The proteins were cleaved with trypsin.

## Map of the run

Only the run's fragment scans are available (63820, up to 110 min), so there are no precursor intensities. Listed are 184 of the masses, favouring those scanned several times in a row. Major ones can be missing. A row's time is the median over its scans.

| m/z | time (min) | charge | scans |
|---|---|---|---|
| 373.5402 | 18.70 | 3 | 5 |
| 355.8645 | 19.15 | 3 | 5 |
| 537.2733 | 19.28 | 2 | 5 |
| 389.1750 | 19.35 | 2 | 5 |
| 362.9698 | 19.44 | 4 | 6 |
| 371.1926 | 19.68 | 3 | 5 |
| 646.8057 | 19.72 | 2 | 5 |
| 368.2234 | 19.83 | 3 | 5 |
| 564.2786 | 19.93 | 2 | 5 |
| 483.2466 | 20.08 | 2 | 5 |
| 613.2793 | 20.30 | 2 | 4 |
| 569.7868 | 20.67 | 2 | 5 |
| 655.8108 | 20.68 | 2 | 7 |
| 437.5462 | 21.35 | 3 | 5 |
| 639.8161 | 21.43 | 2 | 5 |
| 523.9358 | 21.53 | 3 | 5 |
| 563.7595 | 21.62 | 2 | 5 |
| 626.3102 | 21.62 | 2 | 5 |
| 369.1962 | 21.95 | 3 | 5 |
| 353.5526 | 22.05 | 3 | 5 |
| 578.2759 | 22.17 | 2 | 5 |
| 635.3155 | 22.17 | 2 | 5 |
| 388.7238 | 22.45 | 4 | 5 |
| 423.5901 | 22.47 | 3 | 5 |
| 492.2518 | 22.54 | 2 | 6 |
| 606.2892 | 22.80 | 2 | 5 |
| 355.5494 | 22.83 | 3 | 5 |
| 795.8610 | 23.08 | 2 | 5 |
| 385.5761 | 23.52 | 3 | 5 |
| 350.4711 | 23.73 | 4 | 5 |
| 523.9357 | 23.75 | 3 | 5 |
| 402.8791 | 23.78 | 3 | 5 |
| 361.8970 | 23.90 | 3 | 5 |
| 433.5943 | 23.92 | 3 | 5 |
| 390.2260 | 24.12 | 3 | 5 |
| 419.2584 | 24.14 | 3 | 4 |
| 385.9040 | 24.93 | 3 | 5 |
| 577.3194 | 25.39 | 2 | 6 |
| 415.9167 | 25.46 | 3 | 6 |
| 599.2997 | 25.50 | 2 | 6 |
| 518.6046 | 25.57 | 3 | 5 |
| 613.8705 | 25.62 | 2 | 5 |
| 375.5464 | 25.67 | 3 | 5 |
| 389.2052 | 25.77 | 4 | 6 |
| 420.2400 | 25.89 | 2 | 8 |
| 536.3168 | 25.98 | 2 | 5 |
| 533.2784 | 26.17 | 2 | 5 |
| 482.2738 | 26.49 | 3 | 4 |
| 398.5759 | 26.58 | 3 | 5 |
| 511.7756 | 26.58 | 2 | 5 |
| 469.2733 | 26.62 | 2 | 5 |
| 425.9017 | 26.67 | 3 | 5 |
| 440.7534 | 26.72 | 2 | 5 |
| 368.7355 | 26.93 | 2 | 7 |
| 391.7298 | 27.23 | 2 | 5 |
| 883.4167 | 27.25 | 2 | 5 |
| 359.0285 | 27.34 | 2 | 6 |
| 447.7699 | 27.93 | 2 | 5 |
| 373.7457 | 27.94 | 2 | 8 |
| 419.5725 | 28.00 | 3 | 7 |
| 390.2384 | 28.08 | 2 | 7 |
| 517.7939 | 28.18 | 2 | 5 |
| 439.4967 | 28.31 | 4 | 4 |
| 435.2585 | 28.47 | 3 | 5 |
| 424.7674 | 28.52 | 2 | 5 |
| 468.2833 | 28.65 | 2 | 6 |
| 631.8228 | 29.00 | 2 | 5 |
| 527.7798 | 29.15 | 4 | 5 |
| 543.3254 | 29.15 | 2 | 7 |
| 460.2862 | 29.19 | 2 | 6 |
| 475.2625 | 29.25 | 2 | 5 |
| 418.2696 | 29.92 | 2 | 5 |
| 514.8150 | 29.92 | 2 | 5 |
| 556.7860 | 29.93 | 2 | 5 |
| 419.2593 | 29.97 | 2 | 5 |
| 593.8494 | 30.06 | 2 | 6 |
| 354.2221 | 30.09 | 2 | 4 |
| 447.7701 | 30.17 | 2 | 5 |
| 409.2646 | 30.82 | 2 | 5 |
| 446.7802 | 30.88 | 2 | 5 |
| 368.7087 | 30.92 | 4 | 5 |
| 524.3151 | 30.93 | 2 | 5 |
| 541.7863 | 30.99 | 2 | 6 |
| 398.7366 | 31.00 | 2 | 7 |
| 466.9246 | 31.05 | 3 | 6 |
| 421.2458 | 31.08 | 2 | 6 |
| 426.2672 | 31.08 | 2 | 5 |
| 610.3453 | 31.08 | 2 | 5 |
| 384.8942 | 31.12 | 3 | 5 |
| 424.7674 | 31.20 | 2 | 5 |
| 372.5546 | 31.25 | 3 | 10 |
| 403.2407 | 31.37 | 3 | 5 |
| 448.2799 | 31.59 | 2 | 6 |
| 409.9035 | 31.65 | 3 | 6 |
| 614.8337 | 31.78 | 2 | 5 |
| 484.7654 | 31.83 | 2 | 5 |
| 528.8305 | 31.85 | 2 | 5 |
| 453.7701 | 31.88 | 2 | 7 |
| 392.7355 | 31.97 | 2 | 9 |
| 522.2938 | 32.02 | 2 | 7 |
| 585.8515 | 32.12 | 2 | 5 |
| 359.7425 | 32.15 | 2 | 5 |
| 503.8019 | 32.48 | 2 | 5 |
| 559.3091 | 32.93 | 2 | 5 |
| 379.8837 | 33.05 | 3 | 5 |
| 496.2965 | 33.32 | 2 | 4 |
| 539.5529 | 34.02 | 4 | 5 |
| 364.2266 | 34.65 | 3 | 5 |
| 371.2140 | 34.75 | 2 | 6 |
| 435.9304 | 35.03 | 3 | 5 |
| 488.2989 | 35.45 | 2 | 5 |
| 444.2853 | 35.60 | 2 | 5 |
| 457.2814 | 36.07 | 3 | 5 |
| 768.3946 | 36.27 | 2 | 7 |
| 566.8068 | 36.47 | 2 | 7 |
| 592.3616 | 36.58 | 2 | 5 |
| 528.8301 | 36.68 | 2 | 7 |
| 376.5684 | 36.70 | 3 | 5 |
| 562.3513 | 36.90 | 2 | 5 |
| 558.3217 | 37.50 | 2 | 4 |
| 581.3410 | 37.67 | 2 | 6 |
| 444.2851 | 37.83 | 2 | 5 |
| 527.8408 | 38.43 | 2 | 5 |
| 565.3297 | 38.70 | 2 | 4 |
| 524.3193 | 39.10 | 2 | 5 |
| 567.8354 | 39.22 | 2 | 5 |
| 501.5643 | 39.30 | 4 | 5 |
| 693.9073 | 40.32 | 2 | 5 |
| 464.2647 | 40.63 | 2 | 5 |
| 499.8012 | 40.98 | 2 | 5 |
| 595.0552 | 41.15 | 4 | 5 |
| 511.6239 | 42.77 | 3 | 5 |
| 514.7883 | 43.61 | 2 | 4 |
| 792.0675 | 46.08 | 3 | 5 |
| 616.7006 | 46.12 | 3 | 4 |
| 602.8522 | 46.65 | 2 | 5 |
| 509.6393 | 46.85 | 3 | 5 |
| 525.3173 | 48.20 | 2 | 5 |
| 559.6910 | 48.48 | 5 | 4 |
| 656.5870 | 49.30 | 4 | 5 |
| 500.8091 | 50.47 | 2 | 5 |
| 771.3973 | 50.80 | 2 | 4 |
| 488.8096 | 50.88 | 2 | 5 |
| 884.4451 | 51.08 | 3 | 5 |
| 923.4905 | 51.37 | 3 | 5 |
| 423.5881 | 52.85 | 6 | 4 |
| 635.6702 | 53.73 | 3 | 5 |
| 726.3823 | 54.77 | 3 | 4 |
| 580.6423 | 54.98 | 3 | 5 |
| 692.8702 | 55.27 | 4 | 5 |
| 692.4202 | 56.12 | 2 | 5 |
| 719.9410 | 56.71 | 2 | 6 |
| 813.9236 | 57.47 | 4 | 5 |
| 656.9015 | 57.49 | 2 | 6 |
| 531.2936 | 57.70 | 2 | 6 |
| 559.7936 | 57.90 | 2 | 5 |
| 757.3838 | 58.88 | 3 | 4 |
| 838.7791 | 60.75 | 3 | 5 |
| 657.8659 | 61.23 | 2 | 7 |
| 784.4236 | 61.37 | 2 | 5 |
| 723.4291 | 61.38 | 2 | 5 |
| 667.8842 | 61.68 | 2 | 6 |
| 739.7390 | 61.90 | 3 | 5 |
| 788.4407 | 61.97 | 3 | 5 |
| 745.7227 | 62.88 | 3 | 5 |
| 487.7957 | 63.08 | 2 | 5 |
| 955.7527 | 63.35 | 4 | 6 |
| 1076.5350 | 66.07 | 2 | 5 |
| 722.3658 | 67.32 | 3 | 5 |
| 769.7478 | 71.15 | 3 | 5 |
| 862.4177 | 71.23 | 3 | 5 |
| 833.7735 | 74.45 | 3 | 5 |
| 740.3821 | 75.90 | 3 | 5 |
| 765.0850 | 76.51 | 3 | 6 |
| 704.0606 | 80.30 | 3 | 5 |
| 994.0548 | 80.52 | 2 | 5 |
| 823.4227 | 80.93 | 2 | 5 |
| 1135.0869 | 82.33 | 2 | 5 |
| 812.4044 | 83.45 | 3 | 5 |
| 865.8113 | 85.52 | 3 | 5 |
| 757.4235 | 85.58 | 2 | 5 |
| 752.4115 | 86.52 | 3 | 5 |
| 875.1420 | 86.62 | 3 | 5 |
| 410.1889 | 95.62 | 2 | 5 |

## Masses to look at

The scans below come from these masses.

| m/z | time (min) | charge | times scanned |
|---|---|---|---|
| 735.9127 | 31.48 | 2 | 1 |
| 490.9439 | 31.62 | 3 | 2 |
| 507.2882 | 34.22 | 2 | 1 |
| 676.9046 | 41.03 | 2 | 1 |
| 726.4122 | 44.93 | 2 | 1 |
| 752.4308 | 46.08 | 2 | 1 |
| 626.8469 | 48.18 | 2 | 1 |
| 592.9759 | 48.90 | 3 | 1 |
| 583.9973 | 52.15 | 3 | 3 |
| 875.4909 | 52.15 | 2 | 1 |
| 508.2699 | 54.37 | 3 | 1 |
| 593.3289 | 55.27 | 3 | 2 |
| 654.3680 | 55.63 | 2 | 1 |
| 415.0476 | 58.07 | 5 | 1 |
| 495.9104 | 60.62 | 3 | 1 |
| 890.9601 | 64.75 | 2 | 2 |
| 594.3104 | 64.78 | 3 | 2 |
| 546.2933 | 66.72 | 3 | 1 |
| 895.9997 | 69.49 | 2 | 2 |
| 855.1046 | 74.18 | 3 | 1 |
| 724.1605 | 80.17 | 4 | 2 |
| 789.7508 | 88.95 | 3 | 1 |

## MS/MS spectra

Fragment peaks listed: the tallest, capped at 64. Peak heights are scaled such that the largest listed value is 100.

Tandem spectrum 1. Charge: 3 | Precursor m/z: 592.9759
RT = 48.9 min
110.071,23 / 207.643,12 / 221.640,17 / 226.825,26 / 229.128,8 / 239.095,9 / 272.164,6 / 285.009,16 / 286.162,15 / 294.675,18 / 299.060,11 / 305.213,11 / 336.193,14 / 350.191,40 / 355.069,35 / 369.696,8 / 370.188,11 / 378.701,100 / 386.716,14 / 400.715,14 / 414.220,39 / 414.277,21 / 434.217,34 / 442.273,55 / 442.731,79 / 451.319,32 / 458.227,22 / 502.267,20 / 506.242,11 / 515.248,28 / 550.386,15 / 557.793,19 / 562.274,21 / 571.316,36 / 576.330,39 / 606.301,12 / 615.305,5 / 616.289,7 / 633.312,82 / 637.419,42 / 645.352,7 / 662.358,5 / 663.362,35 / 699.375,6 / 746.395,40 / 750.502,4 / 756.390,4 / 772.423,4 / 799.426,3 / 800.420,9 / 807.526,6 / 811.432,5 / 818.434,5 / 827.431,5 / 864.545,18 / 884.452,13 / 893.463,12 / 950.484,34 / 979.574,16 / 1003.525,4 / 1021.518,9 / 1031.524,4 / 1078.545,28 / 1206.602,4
Annotated peaks:
ion	m/z
y4	434.217
y5	562.274
y6	633.312
y7	746.395
y8	893.463
y9	950.484
y10	1021.518
y11	1078.545
y12	1206.602
b1	442.273
b1++	221.640
b2	571.316
b2++	286.162
b3	699.375
b3++	350.191
b4	756.390
b4++	378.701
b5	827.431
b5++	414.220
b6	884.452
b6++	442.731
b7	1031.524
y2-NH3	229.128
y6-NH3	616.289
b4-H2O++	369.696
b4-NH3++	370.188
a1	414.277
a7	1003.525
imm(H)	110.071
tag ion	305.213
Leading candidate: (+304.21)-HEQGAGFIAQGMAR
Match confidence: 0.99

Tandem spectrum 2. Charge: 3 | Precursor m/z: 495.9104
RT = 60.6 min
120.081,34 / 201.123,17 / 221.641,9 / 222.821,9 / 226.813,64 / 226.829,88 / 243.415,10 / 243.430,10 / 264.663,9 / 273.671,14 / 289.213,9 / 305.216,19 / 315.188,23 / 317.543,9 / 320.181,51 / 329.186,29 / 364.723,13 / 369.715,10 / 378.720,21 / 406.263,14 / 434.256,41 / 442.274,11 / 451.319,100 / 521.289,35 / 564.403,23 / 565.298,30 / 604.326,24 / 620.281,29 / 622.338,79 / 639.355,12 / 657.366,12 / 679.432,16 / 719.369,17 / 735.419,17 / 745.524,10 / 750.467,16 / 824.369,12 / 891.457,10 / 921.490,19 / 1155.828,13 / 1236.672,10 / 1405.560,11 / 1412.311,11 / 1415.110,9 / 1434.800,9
Annotated peaks:
ion	m/z
y5	620.281
y7	824.369
b1	434.256
b2	565.298
b4	719.369
a1	406.263
imm(F)	120.081
tag ion	305.216
Leading candidate: (+304.21)-EMPGFGEQMR
Match confidence: 0.98

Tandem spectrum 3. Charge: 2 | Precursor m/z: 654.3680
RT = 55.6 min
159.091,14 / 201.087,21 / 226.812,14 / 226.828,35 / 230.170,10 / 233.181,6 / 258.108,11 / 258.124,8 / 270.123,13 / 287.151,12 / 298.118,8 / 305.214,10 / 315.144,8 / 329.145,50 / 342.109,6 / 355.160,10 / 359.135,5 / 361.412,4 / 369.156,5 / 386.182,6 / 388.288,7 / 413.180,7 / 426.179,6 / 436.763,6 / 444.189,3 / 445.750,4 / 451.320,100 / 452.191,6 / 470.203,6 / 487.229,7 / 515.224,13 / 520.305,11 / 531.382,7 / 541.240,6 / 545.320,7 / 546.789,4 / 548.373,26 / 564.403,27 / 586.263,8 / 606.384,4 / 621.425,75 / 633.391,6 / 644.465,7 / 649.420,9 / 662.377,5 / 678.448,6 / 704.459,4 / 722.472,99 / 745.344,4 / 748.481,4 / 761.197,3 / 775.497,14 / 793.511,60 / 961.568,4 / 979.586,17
Annotated peaks:
ion	m/z
y1	451.320
y2	564.403
y3	621.425
y4	722.472
y5	793.511
y6	979.586
b2	201.087
b3	329.145
b4	515.224
b5	586.263
y4-H2O	704.459
y5-H2O	775.497
y7-H2O++	545.320
a4	487.229
int. EQ	258.108
int. WA	258.124
int. QW-CO	287.151
int. QW	315.144
int. QWA	386.182
int. EQW-H2O	426.179
int. EQW	444.189
imm(W)	159.091
tag ion	305.214
Leading candidate: AEQWATGLK(+304.21)
Match confidence: 0.99

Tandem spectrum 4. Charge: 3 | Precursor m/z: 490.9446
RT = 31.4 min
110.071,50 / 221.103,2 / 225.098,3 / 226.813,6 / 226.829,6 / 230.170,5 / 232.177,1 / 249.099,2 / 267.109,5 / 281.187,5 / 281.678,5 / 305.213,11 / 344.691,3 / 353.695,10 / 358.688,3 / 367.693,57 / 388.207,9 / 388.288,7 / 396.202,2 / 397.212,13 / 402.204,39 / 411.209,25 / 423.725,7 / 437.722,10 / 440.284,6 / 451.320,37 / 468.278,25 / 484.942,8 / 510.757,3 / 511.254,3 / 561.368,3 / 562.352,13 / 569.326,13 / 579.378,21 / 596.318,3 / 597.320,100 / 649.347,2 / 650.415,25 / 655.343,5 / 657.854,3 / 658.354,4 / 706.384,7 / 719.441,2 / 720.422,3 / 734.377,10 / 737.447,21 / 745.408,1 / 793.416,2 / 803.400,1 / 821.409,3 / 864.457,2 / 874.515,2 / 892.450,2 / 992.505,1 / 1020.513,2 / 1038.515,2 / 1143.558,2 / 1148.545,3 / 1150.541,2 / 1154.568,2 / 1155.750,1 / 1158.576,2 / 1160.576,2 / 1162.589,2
Annotated peaks:
ion	m/z
y1	451.320
y2	579.378
y3	650.415
y4	737.447
y5	874.515
b1	468.278
b2	597.320
b3	734.377
b3++	367.693
b4	821.409
b4++	411.209
b5	892.450
b6	1020.513
b6++	510.757
y2-H2O	561.368
y2-NH3	562.352
y2-NH3++	281.678
y4-H2O	719.441
y4-NH3	720.422
b3-H2O++	358.688
b4-H2O	803.400
b4-H2O++	402.204
b5-H2O++	437.722
a1	440.284
a2	569.326
a3	706.384
a4	793.416
a5	864.457
precursor-H2O+++	484.942
int. HS	225.098
int. EH-H2O	249.099
int. EH	267.109
imm(H)	110.071
tag ion	305.213
b6++ 13C	511.254
Leading candidate: (+304.21)-YEHSAQK(+304.21)
Match confidence: 0.99

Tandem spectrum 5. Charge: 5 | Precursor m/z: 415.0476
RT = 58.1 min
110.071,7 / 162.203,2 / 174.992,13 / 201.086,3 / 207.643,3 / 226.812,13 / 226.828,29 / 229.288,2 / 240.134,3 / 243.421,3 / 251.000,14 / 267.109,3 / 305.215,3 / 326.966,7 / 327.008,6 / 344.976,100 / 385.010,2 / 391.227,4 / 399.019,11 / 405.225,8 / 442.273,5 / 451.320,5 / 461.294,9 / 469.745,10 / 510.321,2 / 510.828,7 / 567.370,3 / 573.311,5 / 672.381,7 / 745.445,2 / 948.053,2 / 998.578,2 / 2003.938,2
Annotated peaks:
ion	m/z
y1	451.320
y5++	461.294
y6++	510.828
y7++	567.370
b1	442.273
b2	573.311
b3	672.381
b4++	405.225
b5++	469.745
imm(H)	110.071
tag ion	305.215
Leading candidate: (+304.21)-HMVHELVSNLRK(+304.21)
Match confidence: 0.99

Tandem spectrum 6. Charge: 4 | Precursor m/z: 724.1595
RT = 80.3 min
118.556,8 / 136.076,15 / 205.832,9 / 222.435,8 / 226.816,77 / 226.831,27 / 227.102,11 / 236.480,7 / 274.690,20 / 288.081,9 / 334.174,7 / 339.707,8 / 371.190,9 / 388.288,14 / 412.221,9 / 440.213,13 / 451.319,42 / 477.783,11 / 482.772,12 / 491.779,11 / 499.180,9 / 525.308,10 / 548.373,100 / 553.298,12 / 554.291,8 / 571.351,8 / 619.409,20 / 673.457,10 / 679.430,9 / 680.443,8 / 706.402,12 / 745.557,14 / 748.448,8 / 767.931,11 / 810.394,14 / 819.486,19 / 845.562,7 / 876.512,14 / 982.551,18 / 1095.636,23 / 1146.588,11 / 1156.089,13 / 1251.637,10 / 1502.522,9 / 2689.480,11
Annotated peaks:
ion	m/z
y1	451.319
y2	548.373
y2++	274.690
y3	619.409
y4	748.448
y6	876.512
b4	706.402
b5	819.486
b6	982.551
b6++	491.779
b7	1095.636
b12++	767.931
b6-H2O++	482.772
int. PE	227.102
int. GIY	334.174
int. IQE	371.190
int. PEGGV	440.213
int. PEGGVI	553.298
imm(Y)	136.076
Leading candidate: TK(+304.21)DGIYLPEGGVIQEIGAEAPK(+304.21)
Match confidence: 0.90

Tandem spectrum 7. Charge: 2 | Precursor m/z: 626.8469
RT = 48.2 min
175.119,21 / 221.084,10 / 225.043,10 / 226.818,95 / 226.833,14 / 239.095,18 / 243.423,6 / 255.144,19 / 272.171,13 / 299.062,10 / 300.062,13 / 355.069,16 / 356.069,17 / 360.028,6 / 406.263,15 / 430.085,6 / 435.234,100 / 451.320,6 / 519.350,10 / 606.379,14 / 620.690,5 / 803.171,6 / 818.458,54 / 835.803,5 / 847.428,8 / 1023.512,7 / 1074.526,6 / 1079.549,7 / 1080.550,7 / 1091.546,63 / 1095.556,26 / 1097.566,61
Annotated peaks:
ion	m/z
y1	175.119
y2	272.171
y3	435.234
y7	847.428
b1	406.263
b2	519.350
b3	606.379
b5	818.458
y2-NH3	255.144
Leading candidate: (+304.21)-TLSPDYPR
Match confidence: 0.99

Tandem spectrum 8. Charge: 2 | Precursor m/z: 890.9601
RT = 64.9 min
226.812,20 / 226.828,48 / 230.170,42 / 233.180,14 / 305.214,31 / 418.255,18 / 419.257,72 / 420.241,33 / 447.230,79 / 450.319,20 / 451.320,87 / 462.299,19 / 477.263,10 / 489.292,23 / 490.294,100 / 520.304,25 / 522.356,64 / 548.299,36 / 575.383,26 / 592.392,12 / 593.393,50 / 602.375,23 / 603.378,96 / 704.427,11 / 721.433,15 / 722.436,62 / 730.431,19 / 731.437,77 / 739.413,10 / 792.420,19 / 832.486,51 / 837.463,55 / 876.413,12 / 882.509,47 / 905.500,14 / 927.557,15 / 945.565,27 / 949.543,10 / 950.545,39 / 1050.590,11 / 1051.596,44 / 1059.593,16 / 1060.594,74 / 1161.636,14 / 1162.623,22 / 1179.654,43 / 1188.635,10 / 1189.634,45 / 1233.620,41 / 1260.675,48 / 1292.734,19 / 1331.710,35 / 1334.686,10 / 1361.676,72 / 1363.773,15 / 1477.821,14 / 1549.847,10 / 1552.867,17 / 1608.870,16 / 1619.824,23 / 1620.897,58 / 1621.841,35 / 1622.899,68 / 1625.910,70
Annotated peaks:
ion	m/z
y5	447.230
y9	876.413
y12	1233.620
y14	1361.676
b1	420.241
b2	477.263
b3	548.299
b5	792.420
b6	905.500
b10	1334.686
a3	520.304
tag ion	305.214
Leading candidate: (+304.21)-N(+0.98)GAPFISINDSGGAR
Match confidence: 0.75

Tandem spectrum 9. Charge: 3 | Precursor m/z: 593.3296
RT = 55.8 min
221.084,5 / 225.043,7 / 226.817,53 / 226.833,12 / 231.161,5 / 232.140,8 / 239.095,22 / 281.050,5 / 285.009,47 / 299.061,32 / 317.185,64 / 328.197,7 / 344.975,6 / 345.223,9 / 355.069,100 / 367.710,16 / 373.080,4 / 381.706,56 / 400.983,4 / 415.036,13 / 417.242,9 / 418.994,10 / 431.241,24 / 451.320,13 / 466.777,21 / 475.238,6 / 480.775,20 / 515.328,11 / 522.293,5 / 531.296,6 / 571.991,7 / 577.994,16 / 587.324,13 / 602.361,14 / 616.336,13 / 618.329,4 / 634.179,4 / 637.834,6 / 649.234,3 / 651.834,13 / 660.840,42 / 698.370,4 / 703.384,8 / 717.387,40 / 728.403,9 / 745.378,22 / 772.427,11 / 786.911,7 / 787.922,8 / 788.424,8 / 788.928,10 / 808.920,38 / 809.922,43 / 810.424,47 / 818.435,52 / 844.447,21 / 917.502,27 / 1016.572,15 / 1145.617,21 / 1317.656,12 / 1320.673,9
Annotated peaks:
ion	m/z
y2	232.140
y3	345.223
y5	515.328
y6	602.361
y7	717.387
y8	818.435
y9	917.502
y10	1016.572
y11	1145.617
y13	1317.656
b1++	231.161
b3++	317.185
b4++	381.706
b5++	431.241
b6++	480.775
b7++	531.296
b10	1320.673
b10++	660.840
y3-NH3	328.197
b3-NH3	616.336
b4-NH3	745.378
b5-NH3	844.447
b7-H2O++	522.293
b10-H2O++	651.834
precursor-H2O+++	587.324
Leading candidate: (+304.21)-RGDEVVTS(+27.99)SGILGR
Match confidence: 0.90

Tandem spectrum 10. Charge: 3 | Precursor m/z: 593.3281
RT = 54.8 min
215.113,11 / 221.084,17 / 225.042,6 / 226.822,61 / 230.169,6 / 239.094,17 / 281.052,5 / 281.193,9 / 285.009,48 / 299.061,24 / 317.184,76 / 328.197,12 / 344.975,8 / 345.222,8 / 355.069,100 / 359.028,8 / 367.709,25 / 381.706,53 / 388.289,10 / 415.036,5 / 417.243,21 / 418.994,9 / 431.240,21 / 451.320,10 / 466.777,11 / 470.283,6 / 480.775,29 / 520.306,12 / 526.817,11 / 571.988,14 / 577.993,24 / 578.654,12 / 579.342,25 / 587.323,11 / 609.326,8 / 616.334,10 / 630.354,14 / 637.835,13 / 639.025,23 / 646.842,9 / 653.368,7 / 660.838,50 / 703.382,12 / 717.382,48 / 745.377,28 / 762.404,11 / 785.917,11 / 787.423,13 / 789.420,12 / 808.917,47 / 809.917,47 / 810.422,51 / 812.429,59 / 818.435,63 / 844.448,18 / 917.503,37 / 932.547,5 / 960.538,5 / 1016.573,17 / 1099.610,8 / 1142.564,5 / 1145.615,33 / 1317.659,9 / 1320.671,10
The same precursor as scan 9. A modification may sit on another residue here, which would move the fragments between the two sites. The peaks in common include scan 9's b10++, y3, y7, y8, y9, y10, y11 and y13.
Annotated peaks:
ion	m/z
y3	345.222
y6	630.354
y7	717.382
y8	818.435
y9	917.503
y10	1016.573
y11	1145.615
y13	1317.659
b3++	317.184
b4	762.404
b4++	381.706
b5++	431.240
b6	960.538
b6++	480.775
b10	1320.671
b10++	660.838
y2-NH3	215.113
y3-NH3	328.197
b3-NH3	616.334
b4-NH3	745.377
b5-NH3	844.448
a6	932.547
precursor-H2O+++	587.323
Leading candidate: (+304.21)-RGDEVVTSS(+27.99)GILGR
Match confidence: 0.85

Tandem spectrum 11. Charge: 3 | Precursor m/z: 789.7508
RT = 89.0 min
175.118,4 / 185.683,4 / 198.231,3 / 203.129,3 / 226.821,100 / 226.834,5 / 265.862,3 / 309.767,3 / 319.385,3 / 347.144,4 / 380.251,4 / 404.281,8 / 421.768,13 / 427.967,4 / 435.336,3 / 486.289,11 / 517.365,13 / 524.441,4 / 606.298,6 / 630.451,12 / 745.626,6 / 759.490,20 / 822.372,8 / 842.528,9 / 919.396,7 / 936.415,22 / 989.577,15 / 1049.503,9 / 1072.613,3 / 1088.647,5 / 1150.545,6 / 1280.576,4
Annotated peaks:
ion	m/z
y1	175.118
y5	606.298
y7	822.372
y8	936.415
y9	1049.503
y10	1150.545
b1	404.281
b2	517.365
b3	630.451
b4	759.490
b6	989.577
b7	1088.647
y8-NH3	919.396
b5-H2O	842.528
Leading candidate: (+304.21)-VLLETEVETLNSEMNSVR
Match confidence: 0.99

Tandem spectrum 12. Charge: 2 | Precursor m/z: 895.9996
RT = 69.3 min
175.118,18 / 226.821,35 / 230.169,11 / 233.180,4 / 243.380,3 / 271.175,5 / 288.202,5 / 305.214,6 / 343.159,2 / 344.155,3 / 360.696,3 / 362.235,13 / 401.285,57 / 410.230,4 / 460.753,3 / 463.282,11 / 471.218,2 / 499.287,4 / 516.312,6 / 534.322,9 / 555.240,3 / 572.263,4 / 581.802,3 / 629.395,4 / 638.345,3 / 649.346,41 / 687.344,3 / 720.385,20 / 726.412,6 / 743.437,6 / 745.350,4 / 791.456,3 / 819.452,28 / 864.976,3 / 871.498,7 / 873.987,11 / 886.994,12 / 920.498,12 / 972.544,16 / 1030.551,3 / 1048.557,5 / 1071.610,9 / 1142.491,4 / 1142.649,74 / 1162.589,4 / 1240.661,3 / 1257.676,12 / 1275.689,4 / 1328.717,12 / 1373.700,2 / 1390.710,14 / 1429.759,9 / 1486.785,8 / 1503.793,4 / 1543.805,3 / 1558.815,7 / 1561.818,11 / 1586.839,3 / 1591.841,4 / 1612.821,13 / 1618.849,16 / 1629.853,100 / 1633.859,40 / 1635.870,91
Annotated peaks:
ion	m/z
y1	175.118
y2	288.202
y3	401.285
y4	516.312
y5	629.395
y6	743.437
y7	871.498
y8	972.544
y9	1071.610
y10	1142.649
y11	1257.676
y12	1328.717
y13	1429.759
b1	362.235
b2	463.282
b3	534.322
b4	649.346
b5	720.385
b6	819.452
b7	920.498
b8	1048.557
b9	1162.589
b10	1275.689
b11	1390.710
b12	1503.793
y2-NH3	271.175
y4-NH3	499.287
y6-NH3	726.412
b8-H2O	1030.551
a6	791.456
precursor-H2O++	886.994
int. NLD	343.159
int. TQN	344.155
int. QNLD	471.218
tag ion	305.214
Leading candidate: (+304.21)-GTADAVTQNLDIIR
Match confidence: 0.99

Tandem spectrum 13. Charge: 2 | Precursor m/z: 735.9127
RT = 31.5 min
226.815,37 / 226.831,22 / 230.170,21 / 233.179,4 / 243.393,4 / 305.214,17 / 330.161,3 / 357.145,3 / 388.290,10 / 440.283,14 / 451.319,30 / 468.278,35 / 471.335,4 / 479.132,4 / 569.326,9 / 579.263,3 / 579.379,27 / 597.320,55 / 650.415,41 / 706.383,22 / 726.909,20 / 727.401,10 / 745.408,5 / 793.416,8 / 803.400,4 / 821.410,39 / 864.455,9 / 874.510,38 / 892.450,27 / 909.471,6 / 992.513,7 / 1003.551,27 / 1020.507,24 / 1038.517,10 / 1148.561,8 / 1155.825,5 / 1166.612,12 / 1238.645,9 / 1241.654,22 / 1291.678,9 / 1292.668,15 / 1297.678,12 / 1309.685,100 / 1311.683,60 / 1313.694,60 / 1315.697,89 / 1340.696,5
The same neutral mass as scan 4, in a different charge state and at about the same time. Shared peaks include scan 4's b2, b4, b5, b6, y1, y2, y3 and y5.
Annotated peaks:
ion	m/z
y1	451.319
y2	579.379
y3	650.415
y5	874.510
y6	1003.551
b1	468.278
b2	597.320
b4	821.410
b5	892.450
b6	1020.507
b4-H2O	803.400
a1	440.283
a2	569.326
a3	706.383
a4	793.416
a5	864.455
a6	992.513
precursor-H2O++	726.909
precursor-NH3++	727.401
tag ion	305.214
Leading candidate: (+304.21)-YEHSAQK(+304.21)
Match confidence: 0.95

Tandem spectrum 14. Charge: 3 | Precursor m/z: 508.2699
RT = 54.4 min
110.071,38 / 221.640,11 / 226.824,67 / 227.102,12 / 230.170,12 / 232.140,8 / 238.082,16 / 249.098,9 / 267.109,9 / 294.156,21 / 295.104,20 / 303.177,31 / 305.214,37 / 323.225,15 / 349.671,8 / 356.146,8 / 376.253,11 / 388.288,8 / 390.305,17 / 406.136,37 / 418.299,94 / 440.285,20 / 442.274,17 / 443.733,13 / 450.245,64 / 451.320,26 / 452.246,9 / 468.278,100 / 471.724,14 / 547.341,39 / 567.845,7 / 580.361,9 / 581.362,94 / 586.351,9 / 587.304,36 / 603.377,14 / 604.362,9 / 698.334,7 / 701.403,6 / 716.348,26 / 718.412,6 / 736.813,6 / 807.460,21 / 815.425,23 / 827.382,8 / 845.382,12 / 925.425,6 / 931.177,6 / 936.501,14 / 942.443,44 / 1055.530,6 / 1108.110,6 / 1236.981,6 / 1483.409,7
Annotated peaks:
ion	m/z
y2	232.140
y3	303.177
y4	450.245
y5	587.304
y5++	294.156
y6	716.348
y7	845.382
y8	942.443
y8++	471.724
y9	1055.530
b1	468.278
b2	581.362
b4	807.460
b5	936.501
y6-H2O	698.334
y6-H2O++	349.671
y7-H2O	827.382
a1	440.285
int. PE	227.102
int. EH-H2O	249.098
int. EH	267.109
int. PEE	356.146
imm(H)	110.071
tag ion	305.214
Leading candidate: (+304.21)-YLPEEHFAGR
Match confidence: 0.99

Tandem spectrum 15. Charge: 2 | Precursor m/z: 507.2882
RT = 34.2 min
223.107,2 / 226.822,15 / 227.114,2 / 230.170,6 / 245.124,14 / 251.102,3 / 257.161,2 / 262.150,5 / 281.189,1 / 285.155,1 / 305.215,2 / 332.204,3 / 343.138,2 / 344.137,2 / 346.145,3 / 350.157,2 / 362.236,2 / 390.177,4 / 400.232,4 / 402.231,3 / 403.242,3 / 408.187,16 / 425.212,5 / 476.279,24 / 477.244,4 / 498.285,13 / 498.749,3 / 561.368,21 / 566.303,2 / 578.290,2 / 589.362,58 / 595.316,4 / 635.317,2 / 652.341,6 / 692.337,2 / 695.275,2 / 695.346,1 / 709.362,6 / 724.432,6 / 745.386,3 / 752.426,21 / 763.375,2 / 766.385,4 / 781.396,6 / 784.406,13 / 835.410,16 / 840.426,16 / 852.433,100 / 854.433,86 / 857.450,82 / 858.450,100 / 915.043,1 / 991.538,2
Annotated peaks:
ion	m/z
y2	262.150
y3	425.212
y5	595.316
y6	652.341
b1	362.236
b3	476.279
b4	589.362
b5	752.426
y2-NH3	245.124
y3-NH3	408.187
y5-NH3	578.290
y6-NH3	635.317
a4	561.368
a5	724.432
precursor-H2O++	498.285
tag ion	305.215
Leading candidate: (+304.21)-GGGIYSR
Match confidence: 0.95

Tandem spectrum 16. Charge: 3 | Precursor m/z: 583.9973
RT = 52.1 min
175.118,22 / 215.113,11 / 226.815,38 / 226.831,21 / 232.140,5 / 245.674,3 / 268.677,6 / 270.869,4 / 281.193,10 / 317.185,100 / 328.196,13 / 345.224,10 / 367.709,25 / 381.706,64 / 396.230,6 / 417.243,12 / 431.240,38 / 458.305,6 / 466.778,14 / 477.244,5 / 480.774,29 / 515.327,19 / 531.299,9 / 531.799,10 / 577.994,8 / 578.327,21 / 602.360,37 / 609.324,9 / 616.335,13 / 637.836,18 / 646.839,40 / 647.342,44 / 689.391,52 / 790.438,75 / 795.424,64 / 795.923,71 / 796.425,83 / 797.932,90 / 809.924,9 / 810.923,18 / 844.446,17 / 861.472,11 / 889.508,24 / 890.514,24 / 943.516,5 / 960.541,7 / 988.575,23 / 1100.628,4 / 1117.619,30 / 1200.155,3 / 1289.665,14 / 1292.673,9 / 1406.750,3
Against scan 10, this peptide measures about 27.99 Da lighter. Shared peaks include scan 10's b3++, b4++, b5++, b6, b6++ and y3. Moved by the same mass, divided by the ion's charge: that scan's b10 to 1292.673, b10++ to 646.839, y6 to 602.360, y7 to 689.391, y8 to 790.438.
Annotated peaks:
ion	m/z
y1	175.118
y2	232.140
y3	345.224
y4	458.305
y5	515.327
y6	602.360
y7	689.391
y8	790.438
y9	889.508
y10	988.575
y11	1117.619
y13	1289.665
b3++	317.185
b4++	381.706
b5	861.472
b5++	431.240
b6	960.541
b6++	480.774
b7++	531.299
b10	1292.673
b10++	646.839
y2-NH3	215.113
y3-NH3	328.196
b3-NH3	616.335
b5-NH3	844.446
b6-NH3	943.516
b9-H2O++	609.324
b10-H2O++	637.836
precursor-H2O+++	577.994
b7++ 13C	531.799
b10++ 13C	647.342
y9 13C	890.514
Leading candidate: (+304.21)-RGDEVVTSSGILGR
Match confidence: 0.99

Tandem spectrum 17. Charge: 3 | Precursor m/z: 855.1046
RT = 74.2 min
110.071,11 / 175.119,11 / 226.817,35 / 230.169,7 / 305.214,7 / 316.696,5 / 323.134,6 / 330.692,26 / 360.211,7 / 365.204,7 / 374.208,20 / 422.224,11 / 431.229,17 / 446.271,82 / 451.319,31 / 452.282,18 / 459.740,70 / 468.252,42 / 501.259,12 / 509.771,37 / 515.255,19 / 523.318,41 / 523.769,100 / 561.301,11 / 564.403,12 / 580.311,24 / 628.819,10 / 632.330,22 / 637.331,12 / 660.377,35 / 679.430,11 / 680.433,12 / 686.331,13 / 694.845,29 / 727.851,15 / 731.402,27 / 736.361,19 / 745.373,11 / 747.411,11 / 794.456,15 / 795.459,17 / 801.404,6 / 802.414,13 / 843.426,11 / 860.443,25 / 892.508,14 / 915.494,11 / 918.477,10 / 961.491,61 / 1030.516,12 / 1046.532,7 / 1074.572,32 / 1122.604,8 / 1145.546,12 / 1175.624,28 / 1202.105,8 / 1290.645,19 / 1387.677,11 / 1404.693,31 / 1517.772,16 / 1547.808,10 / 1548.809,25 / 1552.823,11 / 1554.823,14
Annotated peaks:
ion	m/z
y1	175.119
y4	446.271
y5	561.301
y6	632.330
y7	731.402
y8	860.443
y9	961.491
y10	1074.572
y11	1175.624
y12	1290.645
y13	1404.693
y14	1517.772
b1	452.282
b2	523.318
b3	660.377
b3++	330.692
b4	747.411
b4++	374.208
b5++	431.229
b6	918.477
b6++	459.740
b7	1046.532
b7++	523.769
b8++	580.311
b9++	637.331
b10++	694.845
b11++	745.373
y8-NH3	843.426
y13-NH3	1387.677
b4-H2O++	365.204
b5-H2O++	422.224
b7-NH3++	515.255
b9-NH3++	628.819
b10-NH3++	686.331
b11-H2O++	736.361
imm(H)	110.071
tag ion	305.214
Leading candidate: (+304.21)-FAHSNGQLNDTLTEVADGTLR
Match confidence: 0.99

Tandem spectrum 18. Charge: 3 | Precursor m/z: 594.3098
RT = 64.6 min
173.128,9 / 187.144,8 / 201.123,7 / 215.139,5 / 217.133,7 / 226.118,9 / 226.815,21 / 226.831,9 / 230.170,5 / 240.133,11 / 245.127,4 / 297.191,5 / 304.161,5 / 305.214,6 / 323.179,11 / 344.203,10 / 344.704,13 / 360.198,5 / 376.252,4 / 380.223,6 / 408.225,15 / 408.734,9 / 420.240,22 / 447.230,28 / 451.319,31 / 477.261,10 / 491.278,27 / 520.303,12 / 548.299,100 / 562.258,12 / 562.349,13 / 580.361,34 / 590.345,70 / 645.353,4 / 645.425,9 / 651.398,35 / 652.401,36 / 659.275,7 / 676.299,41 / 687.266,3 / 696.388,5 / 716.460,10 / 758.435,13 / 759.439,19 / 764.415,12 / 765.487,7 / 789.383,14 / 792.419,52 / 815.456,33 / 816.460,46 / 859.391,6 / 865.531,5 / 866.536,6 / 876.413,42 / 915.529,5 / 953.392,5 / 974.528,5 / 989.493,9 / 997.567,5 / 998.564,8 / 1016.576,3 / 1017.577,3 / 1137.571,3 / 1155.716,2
Annotated peaks:
ion	m/z
y4	360.198
y5	447.230
y6	562.258
y7	676.299
y8	789.383
y9	876.413
y10	989.493
b1	420.240
b2	477.261
b3	548.299
b4	645.353
b5	792.419
y7-NH3	659.275
y9-NH3	859.391
b7-H2O	974.528
a3	520.303
int. GAP	226.118
tag ion	305.214
Leading candidate: (+304.21)-N(+0.98)GAPFISINDSGGAR
Match confidence: 0.99

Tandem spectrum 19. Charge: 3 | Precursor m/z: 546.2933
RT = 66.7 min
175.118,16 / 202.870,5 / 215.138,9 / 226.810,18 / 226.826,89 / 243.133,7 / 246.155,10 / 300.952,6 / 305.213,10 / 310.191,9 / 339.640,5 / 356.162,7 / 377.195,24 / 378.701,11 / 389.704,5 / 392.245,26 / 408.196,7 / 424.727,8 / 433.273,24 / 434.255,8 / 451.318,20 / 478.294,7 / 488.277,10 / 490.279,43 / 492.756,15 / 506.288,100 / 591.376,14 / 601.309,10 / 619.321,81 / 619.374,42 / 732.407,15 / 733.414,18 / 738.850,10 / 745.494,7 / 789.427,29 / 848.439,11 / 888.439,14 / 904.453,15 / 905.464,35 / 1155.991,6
Annotated peaks:
ion	m/z
y1	175.118
y2	246.155
y3	377.195
y4	490.279
y5	619.321
y6	732.407
y7	789.427
y8	904.453
b1	392.245
b2	506.288
b3	619.374
b4	733.414
b5	848.439
b6	905.464
y5-H2O	601.309
b2-H2O	488.277
b6-NH3	888.439
a2	478.294
a3	591.376
int. IE-CO	215.138
int. IE	243.133
tag ion	305.213
Leading candidate: (+304.21)-SNLNDGIELMAR
Match confidence: 0.99

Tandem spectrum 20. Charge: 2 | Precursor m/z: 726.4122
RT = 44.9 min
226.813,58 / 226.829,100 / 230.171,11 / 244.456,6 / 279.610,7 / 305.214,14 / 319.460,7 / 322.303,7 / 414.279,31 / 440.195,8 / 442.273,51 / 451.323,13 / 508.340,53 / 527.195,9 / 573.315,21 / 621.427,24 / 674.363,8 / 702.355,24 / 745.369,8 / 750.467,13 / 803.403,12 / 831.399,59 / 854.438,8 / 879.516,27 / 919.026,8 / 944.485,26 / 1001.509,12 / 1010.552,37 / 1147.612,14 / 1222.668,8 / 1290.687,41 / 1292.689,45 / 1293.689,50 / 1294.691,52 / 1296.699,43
Annotated peaks:
ion	m/z
y1	451.323
y2	508.340
y3	621.427
y4	750.467
y5	879.516
y6	1010.552
b1	442.273
b2	573.315
b3	702.355
b4	831.399
b5	944.485
b6	1001.509
a1	414.279
a3	674.363
a4	803.403
tag ion	305.214
Leading candidate: (+304.21)-HMEEIGK(+304.21)
Match confidence: 0.99

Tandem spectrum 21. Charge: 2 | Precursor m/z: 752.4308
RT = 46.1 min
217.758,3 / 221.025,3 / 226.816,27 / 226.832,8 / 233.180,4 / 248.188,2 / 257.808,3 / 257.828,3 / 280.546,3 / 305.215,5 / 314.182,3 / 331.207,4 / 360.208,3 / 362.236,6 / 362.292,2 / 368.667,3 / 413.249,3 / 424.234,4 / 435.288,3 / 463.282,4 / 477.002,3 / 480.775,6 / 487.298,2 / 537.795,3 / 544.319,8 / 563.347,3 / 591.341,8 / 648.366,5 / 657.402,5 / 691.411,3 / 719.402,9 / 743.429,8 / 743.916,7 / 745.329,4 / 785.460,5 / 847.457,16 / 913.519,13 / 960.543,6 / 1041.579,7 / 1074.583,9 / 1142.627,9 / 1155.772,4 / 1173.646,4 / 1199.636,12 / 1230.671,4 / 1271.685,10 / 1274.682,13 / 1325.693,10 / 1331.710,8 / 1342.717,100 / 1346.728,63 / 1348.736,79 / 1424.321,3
Annotated peaks:
ion	m/z
y3	331.207
y5	487.298
y6	544.319
y7	657.402
y8	785.460
y10	913.519
y11	1041.579
y12	1142.627
b1	362.236
b2	463.282
b3	591.341
b4	648.366
b5	719.402
b6	847.457
b7	960.543
b9	1074.583
b10	1173.646
b11	1230.671
y3-NH3	314.182
y4-NH3	413.249
a2	435.288
a3	563.347
precursor-H2O++	743.429
precursor-NH3++	743.916
tag ion	305.215
Leading candidate: (+304.21)-GTQGAQLGGVGVR
Match confidence: 0.99

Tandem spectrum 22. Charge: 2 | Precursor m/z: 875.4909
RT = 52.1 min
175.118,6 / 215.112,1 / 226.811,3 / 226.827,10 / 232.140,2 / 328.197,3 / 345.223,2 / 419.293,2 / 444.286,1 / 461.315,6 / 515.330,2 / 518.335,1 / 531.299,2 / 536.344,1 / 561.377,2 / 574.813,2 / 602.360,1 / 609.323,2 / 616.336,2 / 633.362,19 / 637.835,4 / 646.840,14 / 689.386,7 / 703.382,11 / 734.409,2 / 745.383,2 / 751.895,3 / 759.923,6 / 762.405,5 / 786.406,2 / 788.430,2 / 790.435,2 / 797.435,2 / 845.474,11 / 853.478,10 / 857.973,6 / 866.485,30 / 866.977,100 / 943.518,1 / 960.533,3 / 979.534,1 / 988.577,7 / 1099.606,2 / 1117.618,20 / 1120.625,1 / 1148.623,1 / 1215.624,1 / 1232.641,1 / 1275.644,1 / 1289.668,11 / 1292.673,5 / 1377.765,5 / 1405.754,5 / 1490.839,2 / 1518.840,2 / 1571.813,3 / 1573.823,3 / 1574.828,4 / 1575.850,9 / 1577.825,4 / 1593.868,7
The same neutral mass as scan 16, in a different charge state and at about the same time. The peaks in common include scan 16's y3, y5, y6, y7, y8, y10, y11 and y13.
Annotated peaks:
ion	m/z
y1	175.118
y2	232.140
y3	345.223
y5	515.330
y6	602.360
y7	689.386
y8	790.435
y10	988.577
y11	1117.618
y12	1232.641
y13	1289.668
b1	461.315
b2	518.335
b3	633.362
b4	762.405
b6	960.533
b7++	531.299
b8	1148.623
b8++	574.813
b10	1292.673
b10++	646.840
b11	1405.754
b11++	703.382
b12	1518.840
b12++	759.923
b13	1575.850
b13++	788.430
y2-NH3	215.112
y3-NH3	328.197
y11-H2O	1099.606
y12-NH3	1215.624
b3-NH3	616.336
b4-NH3	745.383
b6-NH3	943.518
b9-H2O++	609.323
b10-NH3	1275.644
b10-H2O++	637.835
a4	734.409
a8	1120.625
a11	1377.765
a12	1490.839
precursor-H2O++	866.485
precursor-NH3++	866.977
Leading candidate: (+304.21)-RGDEVVTSSGILGR
Match confidence: 0.99

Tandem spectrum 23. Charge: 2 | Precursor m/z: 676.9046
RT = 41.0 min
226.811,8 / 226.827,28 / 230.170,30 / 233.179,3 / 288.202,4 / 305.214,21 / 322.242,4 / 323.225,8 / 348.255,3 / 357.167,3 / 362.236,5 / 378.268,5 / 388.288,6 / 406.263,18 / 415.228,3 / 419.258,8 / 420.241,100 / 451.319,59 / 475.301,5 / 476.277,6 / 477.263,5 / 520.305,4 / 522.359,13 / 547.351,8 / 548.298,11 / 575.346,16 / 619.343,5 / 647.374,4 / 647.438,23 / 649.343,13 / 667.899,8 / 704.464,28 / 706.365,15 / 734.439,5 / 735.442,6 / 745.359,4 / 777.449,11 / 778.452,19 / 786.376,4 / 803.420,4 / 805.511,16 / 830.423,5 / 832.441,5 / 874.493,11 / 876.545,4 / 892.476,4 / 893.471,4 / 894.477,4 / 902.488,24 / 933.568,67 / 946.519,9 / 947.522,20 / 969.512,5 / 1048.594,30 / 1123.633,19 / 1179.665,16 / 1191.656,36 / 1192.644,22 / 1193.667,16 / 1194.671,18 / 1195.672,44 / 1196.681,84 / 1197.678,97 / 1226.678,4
Annotated peaks:
ion	m/z
y1	451.319
y3	647.438
y4	704.464
y5	805.511
y6	876.545
y7	933.568
b1	420.241
b2	477.263
b3	548.298
b4	649.343
b5	706.365
b6	803.420
b7	902.488
a3	520.305
a7	874.493
precursor-H2O++	667.899
tag ion	305.214
Leading candidate: (+304.21)-N(+0.98)GATGPVK(+304.21)
Match confidence: 0.99

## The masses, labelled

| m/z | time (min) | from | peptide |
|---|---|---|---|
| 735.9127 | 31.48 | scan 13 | (+304.21)-YEHSAQK(+304.21) |
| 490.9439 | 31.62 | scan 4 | (+304.21)-YEHSAQK(+304.21) |
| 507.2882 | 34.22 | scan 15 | (+304.21)-GGGIYSR |
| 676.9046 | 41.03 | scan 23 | (+304.21)-N(+0.98)GATGPVK(+304.21) |
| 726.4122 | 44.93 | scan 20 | (+304.21)-HMEEIGK(+304.21) |
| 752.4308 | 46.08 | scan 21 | (+304.21)-GTQGAQLGGVGVR |
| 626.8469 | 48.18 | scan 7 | (+304.21)-TLSPDYPR |
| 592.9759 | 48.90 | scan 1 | (+304.21)-HEQGAGFIAQGMAR |
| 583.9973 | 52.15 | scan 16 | (+304.21)-RGDEVVTSSGILGR |
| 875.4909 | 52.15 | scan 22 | (+304.21)-RGDEVVTSSGILGR |
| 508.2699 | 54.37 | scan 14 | (+304.21)-YLPEEHFAGR |
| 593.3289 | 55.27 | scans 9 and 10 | (+304.21)-RGDEVVTS(+27.99)SGILGR |
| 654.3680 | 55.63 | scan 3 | AEQWATGLK(+304.21) |
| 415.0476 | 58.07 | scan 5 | (+304.21)-HMVHELVSNLRK(+304.21) |
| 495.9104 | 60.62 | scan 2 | (+304.21)-EMPGFGEQMR |
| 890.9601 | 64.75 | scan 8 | (+304.21)-N(+0.98)GAPFISINDSGGAR (uncertain) |
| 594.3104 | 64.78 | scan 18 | (+304.21)-N(+0.98)GAPFISINDSGGAR |
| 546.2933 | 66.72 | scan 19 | (+304.21)-SNLNDGIELMAR |
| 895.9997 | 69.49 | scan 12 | (+304.21)-GTADAVTQNLDIIR |
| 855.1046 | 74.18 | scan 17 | (+304.21)-FAHSNGQLNDTLTEVADGTLR |
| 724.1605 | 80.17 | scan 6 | TK(+304.21)DGIYLPEGGVIQEIGAEAPK(+304.21) |
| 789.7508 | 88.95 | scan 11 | (+304.21)-VLLETEVETLNSEMNSVR |